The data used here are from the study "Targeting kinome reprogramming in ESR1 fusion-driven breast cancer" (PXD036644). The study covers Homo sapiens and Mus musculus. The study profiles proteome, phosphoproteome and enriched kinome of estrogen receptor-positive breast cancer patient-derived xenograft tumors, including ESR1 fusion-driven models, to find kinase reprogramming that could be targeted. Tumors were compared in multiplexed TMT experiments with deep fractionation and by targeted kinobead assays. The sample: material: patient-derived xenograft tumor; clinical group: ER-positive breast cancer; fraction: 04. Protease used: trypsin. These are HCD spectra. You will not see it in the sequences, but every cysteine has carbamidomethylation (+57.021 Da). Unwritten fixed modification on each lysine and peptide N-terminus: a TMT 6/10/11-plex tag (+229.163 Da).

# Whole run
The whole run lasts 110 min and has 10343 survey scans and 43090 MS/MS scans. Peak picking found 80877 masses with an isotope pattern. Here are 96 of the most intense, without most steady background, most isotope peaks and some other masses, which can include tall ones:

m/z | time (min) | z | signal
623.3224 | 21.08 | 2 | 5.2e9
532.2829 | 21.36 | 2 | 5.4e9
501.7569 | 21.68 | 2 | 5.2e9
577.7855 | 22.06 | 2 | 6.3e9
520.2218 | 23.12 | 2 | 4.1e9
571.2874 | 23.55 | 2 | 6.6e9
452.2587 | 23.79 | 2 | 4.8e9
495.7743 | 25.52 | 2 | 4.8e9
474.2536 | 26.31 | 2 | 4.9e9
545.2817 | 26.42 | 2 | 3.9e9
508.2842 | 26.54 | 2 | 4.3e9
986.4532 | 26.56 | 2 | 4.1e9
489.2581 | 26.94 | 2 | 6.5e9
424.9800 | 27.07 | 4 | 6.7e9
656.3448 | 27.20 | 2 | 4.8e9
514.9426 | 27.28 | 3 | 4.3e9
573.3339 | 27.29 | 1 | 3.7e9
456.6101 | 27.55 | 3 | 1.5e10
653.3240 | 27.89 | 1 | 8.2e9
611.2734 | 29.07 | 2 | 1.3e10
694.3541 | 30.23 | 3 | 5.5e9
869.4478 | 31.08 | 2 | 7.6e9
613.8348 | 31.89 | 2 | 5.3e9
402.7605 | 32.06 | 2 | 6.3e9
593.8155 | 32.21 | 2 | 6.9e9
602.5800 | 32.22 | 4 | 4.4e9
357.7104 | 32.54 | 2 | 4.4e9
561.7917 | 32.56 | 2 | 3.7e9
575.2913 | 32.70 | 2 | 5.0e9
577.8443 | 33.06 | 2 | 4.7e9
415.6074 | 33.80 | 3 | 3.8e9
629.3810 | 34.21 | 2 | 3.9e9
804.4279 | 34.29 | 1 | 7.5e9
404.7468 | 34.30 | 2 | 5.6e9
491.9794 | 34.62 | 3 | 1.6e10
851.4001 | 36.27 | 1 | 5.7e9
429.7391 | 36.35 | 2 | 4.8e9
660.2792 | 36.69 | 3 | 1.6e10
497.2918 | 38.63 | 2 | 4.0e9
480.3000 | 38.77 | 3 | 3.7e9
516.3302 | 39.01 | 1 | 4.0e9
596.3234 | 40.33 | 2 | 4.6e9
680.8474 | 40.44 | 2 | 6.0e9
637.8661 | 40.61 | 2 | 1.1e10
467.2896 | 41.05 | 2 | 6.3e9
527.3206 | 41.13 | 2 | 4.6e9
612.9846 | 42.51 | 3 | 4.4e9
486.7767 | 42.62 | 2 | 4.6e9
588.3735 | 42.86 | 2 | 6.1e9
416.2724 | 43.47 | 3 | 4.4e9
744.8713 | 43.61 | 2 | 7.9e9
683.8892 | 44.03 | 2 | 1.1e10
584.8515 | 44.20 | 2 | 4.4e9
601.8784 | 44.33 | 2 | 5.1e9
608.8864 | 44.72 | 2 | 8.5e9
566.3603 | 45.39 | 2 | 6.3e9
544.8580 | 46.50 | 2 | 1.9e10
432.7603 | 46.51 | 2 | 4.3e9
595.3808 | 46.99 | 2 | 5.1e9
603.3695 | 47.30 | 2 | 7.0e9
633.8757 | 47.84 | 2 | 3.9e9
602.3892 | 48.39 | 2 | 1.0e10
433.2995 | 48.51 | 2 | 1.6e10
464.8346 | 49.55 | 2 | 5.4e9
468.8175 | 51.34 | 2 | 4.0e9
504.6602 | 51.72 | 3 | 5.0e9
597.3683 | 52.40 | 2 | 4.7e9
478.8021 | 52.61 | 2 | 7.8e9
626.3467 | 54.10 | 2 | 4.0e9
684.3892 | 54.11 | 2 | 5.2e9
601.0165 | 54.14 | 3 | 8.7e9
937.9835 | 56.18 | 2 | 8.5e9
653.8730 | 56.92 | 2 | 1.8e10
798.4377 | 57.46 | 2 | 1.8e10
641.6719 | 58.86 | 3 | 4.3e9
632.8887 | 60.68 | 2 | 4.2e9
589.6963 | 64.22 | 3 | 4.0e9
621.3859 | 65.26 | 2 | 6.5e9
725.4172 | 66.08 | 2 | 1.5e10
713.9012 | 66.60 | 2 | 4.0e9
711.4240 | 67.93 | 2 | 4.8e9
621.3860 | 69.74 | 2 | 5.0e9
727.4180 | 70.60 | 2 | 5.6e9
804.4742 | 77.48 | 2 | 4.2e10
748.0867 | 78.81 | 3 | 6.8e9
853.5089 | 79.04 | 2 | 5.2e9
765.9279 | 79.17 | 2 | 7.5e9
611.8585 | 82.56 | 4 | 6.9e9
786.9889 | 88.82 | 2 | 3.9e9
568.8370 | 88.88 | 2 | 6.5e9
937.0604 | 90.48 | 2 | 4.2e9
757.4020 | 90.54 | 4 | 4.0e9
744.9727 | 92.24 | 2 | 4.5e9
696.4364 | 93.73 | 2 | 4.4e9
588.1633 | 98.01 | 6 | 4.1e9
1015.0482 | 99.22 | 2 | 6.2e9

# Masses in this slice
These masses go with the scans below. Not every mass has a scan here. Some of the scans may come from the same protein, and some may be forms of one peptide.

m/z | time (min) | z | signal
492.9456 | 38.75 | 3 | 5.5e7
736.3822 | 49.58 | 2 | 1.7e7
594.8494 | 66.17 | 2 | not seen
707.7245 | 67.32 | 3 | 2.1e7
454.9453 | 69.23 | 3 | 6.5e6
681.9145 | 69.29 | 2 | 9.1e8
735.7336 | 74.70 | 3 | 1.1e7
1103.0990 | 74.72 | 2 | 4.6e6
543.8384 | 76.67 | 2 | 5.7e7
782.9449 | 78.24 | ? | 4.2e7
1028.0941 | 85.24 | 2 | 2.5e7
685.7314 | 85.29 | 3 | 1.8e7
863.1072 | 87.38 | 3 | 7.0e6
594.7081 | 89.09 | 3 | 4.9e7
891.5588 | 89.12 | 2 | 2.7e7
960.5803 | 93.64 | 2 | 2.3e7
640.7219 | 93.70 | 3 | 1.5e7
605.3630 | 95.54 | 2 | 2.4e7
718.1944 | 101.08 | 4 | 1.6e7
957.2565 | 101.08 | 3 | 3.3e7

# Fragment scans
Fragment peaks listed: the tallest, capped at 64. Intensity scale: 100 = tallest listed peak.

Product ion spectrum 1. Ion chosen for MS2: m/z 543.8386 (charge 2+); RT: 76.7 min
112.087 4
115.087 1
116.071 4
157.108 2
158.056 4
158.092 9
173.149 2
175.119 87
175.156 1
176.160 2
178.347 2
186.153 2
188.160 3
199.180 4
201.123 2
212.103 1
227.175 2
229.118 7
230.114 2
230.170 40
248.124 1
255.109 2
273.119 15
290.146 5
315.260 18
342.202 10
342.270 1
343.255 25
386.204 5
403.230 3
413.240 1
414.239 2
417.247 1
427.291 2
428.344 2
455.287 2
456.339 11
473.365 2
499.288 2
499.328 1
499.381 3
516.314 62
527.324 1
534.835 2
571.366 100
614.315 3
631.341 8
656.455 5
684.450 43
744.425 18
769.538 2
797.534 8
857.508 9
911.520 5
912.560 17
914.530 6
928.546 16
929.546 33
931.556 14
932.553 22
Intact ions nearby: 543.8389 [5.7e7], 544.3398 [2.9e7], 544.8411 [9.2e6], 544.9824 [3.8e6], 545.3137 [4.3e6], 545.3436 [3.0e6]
Call: IIDLIDR
Certainty: 0.50
Other contenders: LLDLIDR, probability 0.50
From: Kinetochore-associated protein 1 (KNTC1, P50748, Homo sapiens) (or a close relative)
Explained peaks (first sequence):
Imm-R-NH3: 112.087
y1-H2O: 157.108
y1-NH3: 158.092
y1: 175.119
LI-CO internal: 199.180
ID-CO internal: 201.123
LI internal: 227.175
ID internal: 229.118
whole tag: 230.170
y2-NH3: 273.119
y2: 290.146
a1: 315.260
IDL internal: 342.202
b1: 343.255
y3-NH3: 386.204
y3: 403.230
a2: 428.344
IDLI internal: 455.287
b2: 456.339
y4-NH3: 499.288
y4: 516.314
parent-H2O²⁺: 534.835
b3: 571.366
y5-NH3: 614.315
y5: 631.341
a4: 656.455
b4: 684.450
y6: 744.425
a5: 769.538
b5: 797.534
b6: 912.560

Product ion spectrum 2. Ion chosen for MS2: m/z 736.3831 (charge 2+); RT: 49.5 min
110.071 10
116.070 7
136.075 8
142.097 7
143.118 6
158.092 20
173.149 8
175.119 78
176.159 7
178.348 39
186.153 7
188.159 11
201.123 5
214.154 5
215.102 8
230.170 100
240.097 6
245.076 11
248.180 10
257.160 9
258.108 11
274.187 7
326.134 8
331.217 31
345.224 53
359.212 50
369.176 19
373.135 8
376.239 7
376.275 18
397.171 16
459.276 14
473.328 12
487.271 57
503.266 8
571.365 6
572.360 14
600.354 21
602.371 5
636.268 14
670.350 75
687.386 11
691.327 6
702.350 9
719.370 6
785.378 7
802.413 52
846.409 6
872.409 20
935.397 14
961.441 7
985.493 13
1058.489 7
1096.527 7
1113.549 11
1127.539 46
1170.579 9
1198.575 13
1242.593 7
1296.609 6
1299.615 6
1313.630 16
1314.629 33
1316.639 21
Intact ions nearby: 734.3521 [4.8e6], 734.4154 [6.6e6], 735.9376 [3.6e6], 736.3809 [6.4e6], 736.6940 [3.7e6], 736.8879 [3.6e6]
Call: EQISDID[-18.0106]DAVR
Certainty: 0.45
Other contenders: EQISDIDD[-18.0106]AVR, probability 0.45
From: Activated RNA polymerase II transcriptional coactivator p15 (SUB1, P53999, Homo sapiens)
Explained peaks (first sequence):
y1-NH3: 158.092
y1: 175.119
IS internal: 201.123
whole tag: 230.170
y2-NH3: 257.160
y2: 274.187
DID[-18.0106] internal: 326.134
a1: 331.217
y3: 345.224
b1: 359.212
ID[-18.0106]DA internal: 397.171
a2: 459.276
b2: 487.271
a3: 572.360
b3: 600.354
y6: 670.350
b4: 687.386
y7: 785.378
b5: 802.413
y8: 872.409
y9: 985.493
y10-NH3: 1096.527
y10: 1113.549
b8: 1127.539
a9: 1170.579
b9: 1198.575

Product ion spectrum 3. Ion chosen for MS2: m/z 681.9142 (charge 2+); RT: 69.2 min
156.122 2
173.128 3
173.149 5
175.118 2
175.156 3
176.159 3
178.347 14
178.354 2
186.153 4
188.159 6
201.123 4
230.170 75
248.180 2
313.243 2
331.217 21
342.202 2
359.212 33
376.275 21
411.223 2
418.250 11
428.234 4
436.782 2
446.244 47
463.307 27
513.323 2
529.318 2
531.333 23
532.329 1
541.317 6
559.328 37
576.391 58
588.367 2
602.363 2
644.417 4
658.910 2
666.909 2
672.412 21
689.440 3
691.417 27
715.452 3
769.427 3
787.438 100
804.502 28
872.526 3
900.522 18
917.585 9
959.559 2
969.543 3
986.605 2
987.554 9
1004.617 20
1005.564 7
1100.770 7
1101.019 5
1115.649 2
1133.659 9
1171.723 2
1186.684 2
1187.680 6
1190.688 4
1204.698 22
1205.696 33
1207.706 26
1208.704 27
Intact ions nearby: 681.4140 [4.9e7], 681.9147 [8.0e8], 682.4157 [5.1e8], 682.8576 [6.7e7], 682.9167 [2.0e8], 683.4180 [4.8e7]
Call: ESILDLSK
Certainty: 0.99
From: U6 snRNA-associated Sm-like protein LSm7 (LSM7, Q9UK45, Homo sapiens)
Explained peaks:
SI-CO internal: 173.128
SI internal: 201.123
whole tag: 230.170
a1: 331.217
ILD internal: 342.202
b1: 359.212
y1: 376.275
a2: 418.250
b2-H2O: 428.234
b2: 446.244
y2: 463.307
a3: 531.333
b3-H2O: 541.317
b3: 559.328
y3: 576.391
a4: 644.417
b4: 672.412
y4: 691.417
b5-H2O: 769.427
b5: 787.438
y5: 804.502
a6: 872.526
b6: 900.522
y6: 917.585
a7: 959.559
b7-H2O: 969.543
y7-H2O: 986.605
b7: 987.554
y7: 1004.617

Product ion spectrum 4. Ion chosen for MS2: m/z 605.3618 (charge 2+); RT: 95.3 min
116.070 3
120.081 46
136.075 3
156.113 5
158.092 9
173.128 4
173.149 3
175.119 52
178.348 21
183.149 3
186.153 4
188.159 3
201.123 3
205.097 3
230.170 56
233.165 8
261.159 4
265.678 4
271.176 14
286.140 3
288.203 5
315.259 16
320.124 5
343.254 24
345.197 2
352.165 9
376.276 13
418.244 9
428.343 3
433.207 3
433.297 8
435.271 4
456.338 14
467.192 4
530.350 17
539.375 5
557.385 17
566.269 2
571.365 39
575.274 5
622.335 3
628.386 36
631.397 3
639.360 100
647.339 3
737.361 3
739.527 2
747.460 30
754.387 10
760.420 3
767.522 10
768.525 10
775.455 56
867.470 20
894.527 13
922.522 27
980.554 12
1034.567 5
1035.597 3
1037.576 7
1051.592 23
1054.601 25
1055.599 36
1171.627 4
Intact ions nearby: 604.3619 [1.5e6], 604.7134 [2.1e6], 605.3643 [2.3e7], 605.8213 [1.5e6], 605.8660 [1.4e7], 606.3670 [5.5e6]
Call: LLDGFFIR
Certainty: 0.99
From: E3 ubiquitin-protein ligase NEDD4-like (Nedd4l, Q8CFI0, Mus musculus) (or a close relative)
Explained peaks:
Imm-F: 120.081
y1-NH3: 158.092
y1: 175.119
GF internal: 205.097
whole tag: 230.170
FI-CO internal: 233.165
FI internal: 261.159
y2-NH3: 271.176
LDG internal: 286.140
y2: 288.203
a1: 315.259
DGF internal: 320.124
b1: 343.254
GFF internal: 352.165
y3-NH3: 418.244
a2: 428.343
LDGF internal: 433.207
y3: 435.271
b2: 456.338
DGFF internal: 467.192
b3: 571.365
y5-NH3: 622.335
b4: 628.386
y5: 639.360
y6-NH3: 737.361
a5: 747.460
y6: 754.387
b5: 775.455
y7: 867.470
a6: 894.527
b6: 922.522
b7: 1035.597

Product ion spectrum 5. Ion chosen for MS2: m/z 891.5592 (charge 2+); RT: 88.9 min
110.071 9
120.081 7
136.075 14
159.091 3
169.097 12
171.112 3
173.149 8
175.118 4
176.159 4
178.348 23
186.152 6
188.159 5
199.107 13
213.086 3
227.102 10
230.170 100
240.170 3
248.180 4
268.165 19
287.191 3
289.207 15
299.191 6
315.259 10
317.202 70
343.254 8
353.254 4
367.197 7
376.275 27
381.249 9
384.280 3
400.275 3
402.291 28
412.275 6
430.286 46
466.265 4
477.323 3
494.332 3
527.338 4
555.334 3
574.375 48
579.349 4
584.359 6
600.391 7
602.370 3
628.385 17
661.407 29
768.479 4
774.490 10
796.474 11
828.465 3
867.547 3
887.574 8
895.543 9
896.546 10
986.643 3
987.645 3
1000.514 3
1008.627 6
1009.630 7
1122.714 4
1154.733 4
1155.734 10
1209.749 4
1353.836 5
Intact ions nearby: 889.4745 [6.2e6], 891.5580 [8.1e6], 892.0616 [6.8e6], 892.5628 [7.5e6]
Call: SLPTPAVLLSPTK
Certainty: 0.99
From: Palladin (PALLD, Q8WX93, Homo sapiens)
Explained peaks:
PA internal: 169.097
AV internal: 171.112
PT internal: 199.107
whole tag: 230.170
PAV internal: 268.165
a1: 289.207
b1: 317.202
PTPA internal: 367.197
y1: 376.275
PAVL internal: 381.249
a2: 402.291
b2-H2O: 412.275
b2: 430.286
PTPAV internal: 466.265
y2: 477.323
PAVLL internal: 494.332
b3: 527.338
y3: 574.375
PTPAVL internal: 579.349
a4: 600.391
b4: 628.385
y4: 661.407
a6: 768.479
y5: 774.490
b6: 796.474
a7: 867.547
y6: 887.574
b7: 895.543
b7+i: 896.546
y7: 986.643
y7+i: 987.645
b8: 1008.627
b8+i: 1009.630
y9: 1154.733

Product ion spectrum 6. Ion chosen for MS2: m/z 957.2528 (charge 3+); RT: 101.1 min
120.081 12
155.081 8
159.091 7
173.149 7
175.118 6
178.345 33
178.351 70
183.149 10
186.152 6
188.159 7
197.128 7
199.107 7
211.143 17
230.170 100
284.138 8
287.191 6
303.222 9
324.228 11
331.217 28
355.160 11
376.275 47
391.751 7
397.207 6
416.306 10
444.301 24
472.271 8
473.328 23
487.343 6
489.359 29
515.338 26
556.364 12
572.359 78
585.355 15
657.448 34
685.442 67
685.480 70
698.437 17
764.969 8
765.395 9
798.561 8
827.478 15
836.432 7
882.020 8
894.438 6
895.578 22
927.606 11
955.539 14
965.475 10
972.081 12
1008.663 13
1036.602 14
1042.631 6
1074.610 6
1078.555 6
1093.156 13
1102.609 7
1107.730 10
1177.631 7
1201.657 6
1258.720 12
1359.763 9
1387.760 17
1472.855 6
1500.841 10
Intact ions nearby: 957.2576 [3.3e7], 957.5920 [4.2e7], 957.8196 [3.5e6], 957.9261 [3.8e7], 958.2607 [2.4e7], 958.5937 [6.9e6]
Call: TLAGLPLLVAYKEDEIPVLK
Certainty: 0.99
From: Eukaryotic translation initiation factor 5B (EIF5B, O60841, Homo sapiens)
Explained peaks:
LP-CO internal: 183.149
PV internal: 197.128
LP internal: 211.143
whole tag: 230.170
a1: 303.222
LPL internal: 324.228
b1: 331.217
y1: 376.275
a2: 416.306
b2: 444.301
a3: 487.343
y2: 489.359
b3: 515.338
b4: 572.359
a5: 657.448
b5: 685.442
y4: 685.480
y9²⁺: 764.969
YKED internal: 765.395
y5: 798.561
y11²⁺: 882.020
b7: 895.578
y6: 927.606
b14²⁺: 972.081
b8: 1008.663
b15²⁺: 1036.602
y7: 1042.631
b9: 1107.730
Probable co-eluting peptide: NQLIEQFPGIEPWLNQIM[+15.9949]PK (3+), giving b2 472.271, y2 473.328, b3 585.355, b4 698.437, b5 827.478, b6 955.539, b7 1102.609

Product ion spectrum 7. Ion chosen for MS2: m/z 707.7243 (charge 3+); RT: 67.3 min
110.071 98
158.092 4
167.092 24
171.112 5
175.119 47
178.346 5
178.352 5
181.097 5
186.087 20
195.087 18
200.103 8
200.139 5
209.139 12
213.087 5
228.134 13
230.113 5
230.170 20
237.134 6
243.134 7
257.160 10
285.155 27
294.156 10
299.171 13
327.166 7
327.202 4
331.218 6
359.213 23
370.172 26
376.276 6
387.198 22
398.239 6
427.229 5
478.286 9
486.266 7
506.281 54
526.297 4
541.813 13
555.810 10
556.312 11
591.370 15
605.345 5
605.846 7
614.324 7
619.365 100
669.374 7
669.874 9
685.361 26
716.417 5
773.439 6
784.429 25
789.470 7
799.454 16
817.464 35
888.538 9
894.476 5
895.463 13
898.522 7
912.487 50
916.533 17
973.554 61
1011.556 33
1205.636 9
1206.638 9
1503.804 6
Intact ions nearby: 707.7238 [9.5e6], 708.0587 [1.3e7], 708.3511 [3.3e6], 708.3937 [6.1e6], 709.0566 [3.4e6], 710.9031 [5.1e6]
Call: EFLPTVGHVQVAQVPDR
Certainty: 0.99
From: Putative hydroxypyruvate isomerase (Hyi, Q8R1F5, Mus musculus)
Explained peaks:
Imm-H: 110.071
y1-NH3: 158.092
GH-CO internal: 167.092
VA internal: 171.112
y1: 175.119
GH internal: 195.087
AQ internal: 200.103
VQ-CO internal: 200.139
HV-CO internal: 209.139
PD internal: 213.087
VQ internal: 228.134
whole tag: 230.170
HV internal: 237.134
VGH internal: 294.156
QVA internal: 299.171
VQV internal: 327.202
a1: 331.218
b1: 359.213
y3-NH3: 370.172
y3: 387.198
VQVA internal: 398.239
QVAQ internal: 427.229
a2: 478.286
y4: 486.266
b2: 506.281
b8²⁺: 555.810
b8²⁺+i: 556.312
a3: 591.370
b9²⁺: 605.345
b9²⁺+i: 605.846
y5: 614.324
b3: 619.365
b10²⁺: 669.374
b10²⁺+i: 669.874
y6: 685.361
b4: 716.417
y7: 784.429
a5: 789.470
b5-H2O: 799.454
b5: 817.464
a6: 888.538
y8-H2O: 894.476
y8-NH3: 895.463
b6-H2O: 898.522
y8: 912.487
b6: 916.533
b7: 973.554
y9: 1011.556
y11: 1205.636
y11+i: 1206.638

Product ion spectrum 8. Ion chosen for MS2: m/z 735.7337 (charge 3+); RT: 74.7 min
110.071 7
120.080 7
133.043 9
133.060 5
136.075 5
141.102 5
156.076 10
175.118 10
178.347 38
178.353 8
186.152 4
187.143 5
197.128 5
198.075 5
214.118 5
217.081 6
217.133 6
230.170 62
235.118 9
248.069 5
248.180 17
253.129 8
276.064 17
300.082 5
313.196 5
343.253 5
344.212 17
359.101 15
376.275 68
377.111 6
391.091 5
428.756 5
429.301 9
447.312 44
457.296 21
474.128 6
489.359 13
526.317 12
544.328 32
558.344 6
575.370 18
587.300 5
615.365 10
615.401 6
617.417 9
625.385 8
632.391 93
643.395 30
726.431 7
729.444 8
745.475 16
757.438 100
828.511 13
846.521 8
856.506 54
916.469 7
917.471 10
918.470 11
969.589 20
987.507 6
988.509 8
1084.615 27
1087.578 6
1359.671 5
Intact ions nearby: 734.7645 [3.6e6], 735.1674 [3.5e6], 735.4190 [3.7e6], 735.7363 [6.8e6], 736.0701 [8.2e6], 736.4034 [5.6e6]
Call: NISVNVLDCDTIGQAK
Certainty: 0.99
From: Plexin-C1 (PLXNC1, O60486, Homo sapiens)
Explained peaks:
Imm-C(cam): 133.043
VN internal: 214.118
DT internal: 217.081
whole tag: 230.170
DC-CO internal: 248.069
DC internal: 276.064
b1: 344.212
CDT-H2O internal: 359.101
y1: 376.275
CDT internal: 377.111
DCD internal: 391.091
a2: 429.301
y2: 447.312
b2: 457.296
b3-H2O: 526.317
b3: 544.328
y3-NH3: 558.344
y3: 575.370
y4-NH3: 615.365
a4: 615.401
b4-H2O: 625.385
y4: 632.391
b4: 643.395
a5: 729.444
y5: 745.475
b5: 757.438
y6-H2O: 828.511
y6: 846.521
b6: 856.506
b7: 969.589
b8: 1084.615
b10: 1359.671

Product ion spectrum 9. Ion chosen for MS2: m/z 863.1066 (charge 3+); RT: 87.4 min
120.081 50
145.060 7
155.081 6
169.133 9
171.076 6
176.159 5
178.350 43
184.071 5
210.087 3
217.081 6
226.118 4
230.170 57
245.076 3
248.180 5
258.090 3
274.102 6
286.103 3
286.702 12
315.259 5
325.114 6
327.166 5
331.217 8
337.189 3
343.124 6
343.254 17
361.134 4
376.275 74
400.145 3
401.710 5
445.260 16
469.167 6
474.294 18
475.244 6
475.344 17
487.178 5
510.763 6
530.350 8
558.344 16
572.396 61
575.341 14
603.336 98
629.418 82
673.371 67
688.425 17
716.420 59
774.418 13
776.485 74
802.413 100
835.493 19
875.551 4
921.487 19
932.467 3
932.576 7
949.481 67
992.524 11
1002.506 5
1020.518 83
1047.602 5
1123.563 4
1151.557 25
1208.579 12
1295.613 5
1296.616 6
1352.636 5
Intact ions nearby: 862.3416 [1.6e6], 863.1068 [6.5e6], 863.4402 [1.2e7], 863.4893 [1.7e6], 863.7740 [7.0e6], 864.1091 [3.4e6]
Call: TNLDEFAMGSGSTDGVFGPVK
Certainty: 0.99
From: Glutamyl-tRNA(Gln) amidotransferase subunit A, mitochondrial (QRSL1, Q9H0R6, Homo sapiens)
Explained peaks:
Imm-F: 120.081
GS internal: 145.060
GP internal: 155.081
TD internal: 217.081
whole tag: 230.170
DE internal: 245.076
TDG internal: 274.102
y3²⁺: 286.702
b1: 331.217
GSTD internal: 361.134
y1: 376.275
b2: 445.260
y2: 475.344
a3: 530.350
b3: 558.344
y3: 572.396
y4: 629.418
b4: 673.371
a5: 774.418
y5: 776.485
b5: 802.413
y6: 875.551
a6: 921.487
y7: 932.576
b6: 949.481
a7: 992.524
b7-H2O: 1002.506
b7: 1020.518
y8: 1047.602
a8: 1123.563
b8: 1151.557
b9: 1208.579
b10: 1295.613
b10+i: 1296.616
b11: 1352.636

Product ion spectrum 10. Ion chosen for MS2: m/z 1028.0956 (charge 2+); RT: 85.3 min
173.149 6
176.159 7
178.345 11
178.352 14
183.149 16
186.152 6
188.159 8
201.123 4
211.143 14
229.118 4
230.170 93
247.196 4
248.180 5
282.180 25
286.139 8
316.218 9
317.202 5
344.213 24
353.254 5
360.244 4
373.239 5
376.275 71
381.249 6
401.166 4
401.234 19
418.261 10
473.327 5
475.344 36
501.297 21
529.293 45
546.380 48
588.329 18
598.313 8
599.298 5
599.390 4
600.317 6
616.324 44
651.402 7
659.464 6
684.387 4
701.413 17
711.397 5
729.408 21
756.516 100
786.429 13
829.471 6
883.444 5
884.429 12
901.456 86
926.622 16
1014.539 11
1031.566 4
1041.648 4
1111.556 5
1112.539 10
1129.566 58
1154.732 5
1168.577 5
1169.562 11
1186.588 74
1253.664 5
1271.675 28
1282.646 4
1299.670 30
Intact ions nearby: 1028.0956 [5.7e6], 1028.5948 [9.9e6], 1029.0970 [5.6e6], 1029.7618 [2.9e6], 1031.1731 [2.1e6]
Call: NGQSLGDLDGIPIAVK
Certainty: 0.99
From: Glutamyl-tRNA(Gln) amidotransferase subunit A, mitochondrial (QRSL1, Q9H0R6, Homo sapiens)
Explained peaks:
IP-CO internal: 183.149
SL internal: 201.123
IP internal: 211.143
DL internal: 229.118
whole tag: 230.170
PIA internal: 282.180
LGD internal: 286.139
a1: 316.218
b1: 344.213
a2: 373.239
y1: 376.275
GIPI internal: 381.249
GDLD internal: 401.166
b2: 401.234
y2: 475.344
a3: 501.297
b3: 529.293
y3: 546.380
a4: 588.329
b4-H2O: 598.313
b4-NH3: 599.298
b4: 616.324
y4: 659.464
a5: 701.413
b5-H2O: 711.397
b5: 729.408
y5: 756.516
b6: 786.429
b7-H2O: 883.444
b7-NH3: 884.429
b7: 901.456
y7: 926.622
b8: 1014.539
y8: 1041.648
b9-H2O: 1111.556
b9-NH3: 1112.539
b9: 1129.566
y9: 1154.732
b10-H2O: 1168.577
b10-NH3: 1169.562
b10: 1186.588
a11: 1271.675
b11-NH3: 1282.646
b11: 1299.670

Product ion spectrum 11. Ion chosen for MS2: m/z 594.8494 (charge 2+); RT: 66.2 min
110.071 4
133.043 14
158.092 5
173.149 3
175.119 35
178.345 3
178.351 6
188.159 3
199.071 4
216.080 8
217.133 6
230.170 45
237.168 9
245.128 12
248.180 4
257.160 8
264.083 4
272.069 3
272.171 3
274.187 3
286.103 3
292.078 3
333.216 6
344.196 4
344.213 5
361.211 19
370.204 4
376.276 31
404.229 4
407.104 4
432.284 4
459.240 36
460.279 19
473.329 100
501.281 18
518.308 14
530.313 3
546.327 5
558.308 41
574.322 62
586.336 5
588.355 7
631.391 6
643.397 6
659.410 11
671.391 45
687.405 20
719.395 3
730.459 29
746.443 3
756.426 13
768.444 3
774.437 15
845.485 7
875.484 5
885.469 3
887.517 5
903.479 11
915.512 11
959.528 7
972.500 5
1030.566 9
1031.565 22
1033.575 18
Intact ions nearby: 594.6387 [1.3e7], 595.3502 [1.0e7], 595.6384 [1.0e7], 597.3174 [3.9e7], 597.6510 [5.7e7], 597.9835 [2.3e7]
Call: NDVIPFVR
Certainty: 0.99
From: Kinetochore-associated protein 1 (KNTC1, P50748, Homo sapiens)
Explained peaks:
y1-NH3: 158.092
y1: 175.119
whole tag: 230.170
y2-NH3: 257.160
y2: 274.187
PFV internal: 344.196
b1: 344.213
y3-NH3: 404.229
b2: 459.240
y4-NH3: 501.281
y4: 518.308
a3: 530.313
b3: 558.308
parent-NH3²⁺: 586.336
y5: 631.391
a4: 643.397
b4: 671.391
y6: 730.459
b5: 768.444
y7: 845.485
a6: 887.517
b6: 915.512

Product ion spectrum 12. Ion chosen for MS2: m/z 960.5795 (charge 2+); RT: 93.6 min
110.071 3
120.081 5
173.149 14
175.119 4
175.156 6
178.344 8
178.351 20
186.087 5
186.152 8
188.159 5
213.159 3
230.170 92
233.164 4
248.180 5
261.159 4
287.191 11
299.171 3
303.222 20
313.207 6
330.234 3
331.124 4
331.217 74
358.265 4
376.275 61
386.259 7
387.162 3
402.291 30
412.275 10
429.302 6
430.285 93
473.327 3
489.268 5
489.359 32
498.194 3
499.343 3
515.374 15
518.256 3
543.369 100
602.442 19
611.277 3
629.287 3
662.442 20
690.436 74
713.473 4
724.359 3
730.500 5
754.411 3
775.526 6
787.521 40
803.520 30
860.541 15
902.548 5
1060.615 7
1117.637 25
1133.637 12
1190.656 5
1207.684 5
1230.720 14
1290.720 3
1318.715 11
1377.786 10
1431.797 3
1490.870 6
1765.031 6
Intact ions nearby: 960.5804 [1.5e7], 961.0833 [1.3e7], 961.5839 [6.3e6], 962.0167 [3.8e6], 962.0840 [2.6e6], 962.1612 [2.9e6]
Call: TVLFLGTGDGQLLK
Certainty: 0.99
From: Plexin-C1 (PLXNC1, O60486, Homo sapiens)
Explained peaks:
Imm-F: 120.081
GQ internal: 186.087
VL internal: 213.159
whole tag: 230.170
LF-CO internal: 233.164
LF internal: 261.159
GQL internal: 299.171
a1: 303.222
GTGD internal: 331.124
b1: 331.217
y1-H2O: 358.265
y1: 376.275
a2: 402.291
b2-H2O: 412.275
b2: 430.285
y2: 489.359
a3: 515.374
b3: 543.369
y3: 602.442
a4: 662.442
b4: 690.436
y4-NH3: 713.473
y4: 730.500
a5: 775.526
y5: 787.521
b5: 803.520
b6: 860.541
y6: 902.548
y8: 1060.615
y9: 1117.637
b9: 1133.637
b10: 1190.656
y10: 1230.720
a11: 1290.720
b11: 1318.715
y11: 1377.786
b12: 1431.797
y12: 1490.870

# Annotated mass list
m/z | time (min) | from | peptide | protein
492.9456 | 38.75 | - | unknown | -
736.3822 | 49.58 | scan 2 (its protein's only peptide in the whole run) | EQISDID[-18.0106]DAVR (site uncertain) | SUB1 (rests on one peptide)
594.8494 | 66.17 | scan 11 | NDVIPFVR | KNTC1
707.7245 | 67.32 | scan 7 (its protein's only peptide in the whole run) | EFLPTVGHVQVAQVPDR | Hyi (rests on one peptide)
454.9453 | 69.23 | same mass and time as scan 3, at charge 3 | ESILDLSK | LSM7
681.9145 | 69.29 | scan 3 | ESILDLSK | LSM7
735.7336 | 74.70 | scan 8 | NISVNVLDCDTIGQAK | PLXNC1
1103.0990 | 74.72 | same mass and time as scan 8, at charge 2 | NISVNVLDCDTIGQAK | PLXNC1
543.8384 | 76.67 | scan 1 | IIDLIDR (I or L uncertain) | KNTC1 (or a close relative)
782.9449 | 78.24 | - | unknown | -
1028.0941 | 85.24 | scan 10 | NGQSLGDLDGIPIAVK | QRSL1
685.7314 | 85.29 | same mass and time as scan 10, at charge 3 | NGQSLGDLDGIPIAVK | QRSL1
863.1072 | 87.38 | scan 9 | TNLDEFAMGSGSTDGVFGPVK | QRSL1
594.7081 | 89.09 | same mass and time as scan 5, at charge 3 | SLPTPAVLLSPTK | PALLD
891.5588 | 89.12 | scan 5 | SLPTPAVLLSPTK | PALLD
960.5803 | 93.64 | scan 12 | TVLFLGTGDGQLLK | PLXNC1
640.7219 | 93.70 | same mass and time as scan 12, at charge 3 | TVLFLGTGDGQLLK | PLXNC1
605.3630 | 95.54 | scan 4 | LLDGFFIR | Nedd4l (or a close relative)
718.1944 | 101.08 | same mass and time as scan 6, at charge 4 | TLAGLPLLVAYKEDEIPVLK | EIF5B
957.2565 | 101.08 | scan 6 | TLAGLPLLVAYKEDEIPVLK | EIF5B

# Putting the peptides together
- Scans 1 and 11: 2 peptides of Kinetochore-associated protein 1 (KNTC1, P50748, Homo sapiens). These scans cover residues 606-613 and 899-905 of its 2209 residues. 1 of the peptides could also come from a close relative.
- Scans 8 and 12: 2 peptides of Plexin-C1 (PLXNC1, O60486, Homo sapiens). These scans cover residues 388-401 and 1219-1234 of its 1568 residues.
- Scans 9 and 10: 2 peptides of Glutamyl-tRNA(Gln) amidotransferase subunit A, mitochondrial (QRSL1, Q9H0R6, Homo sapiens). These scans cover residues 61-76 and 119-139 of its 528 residues.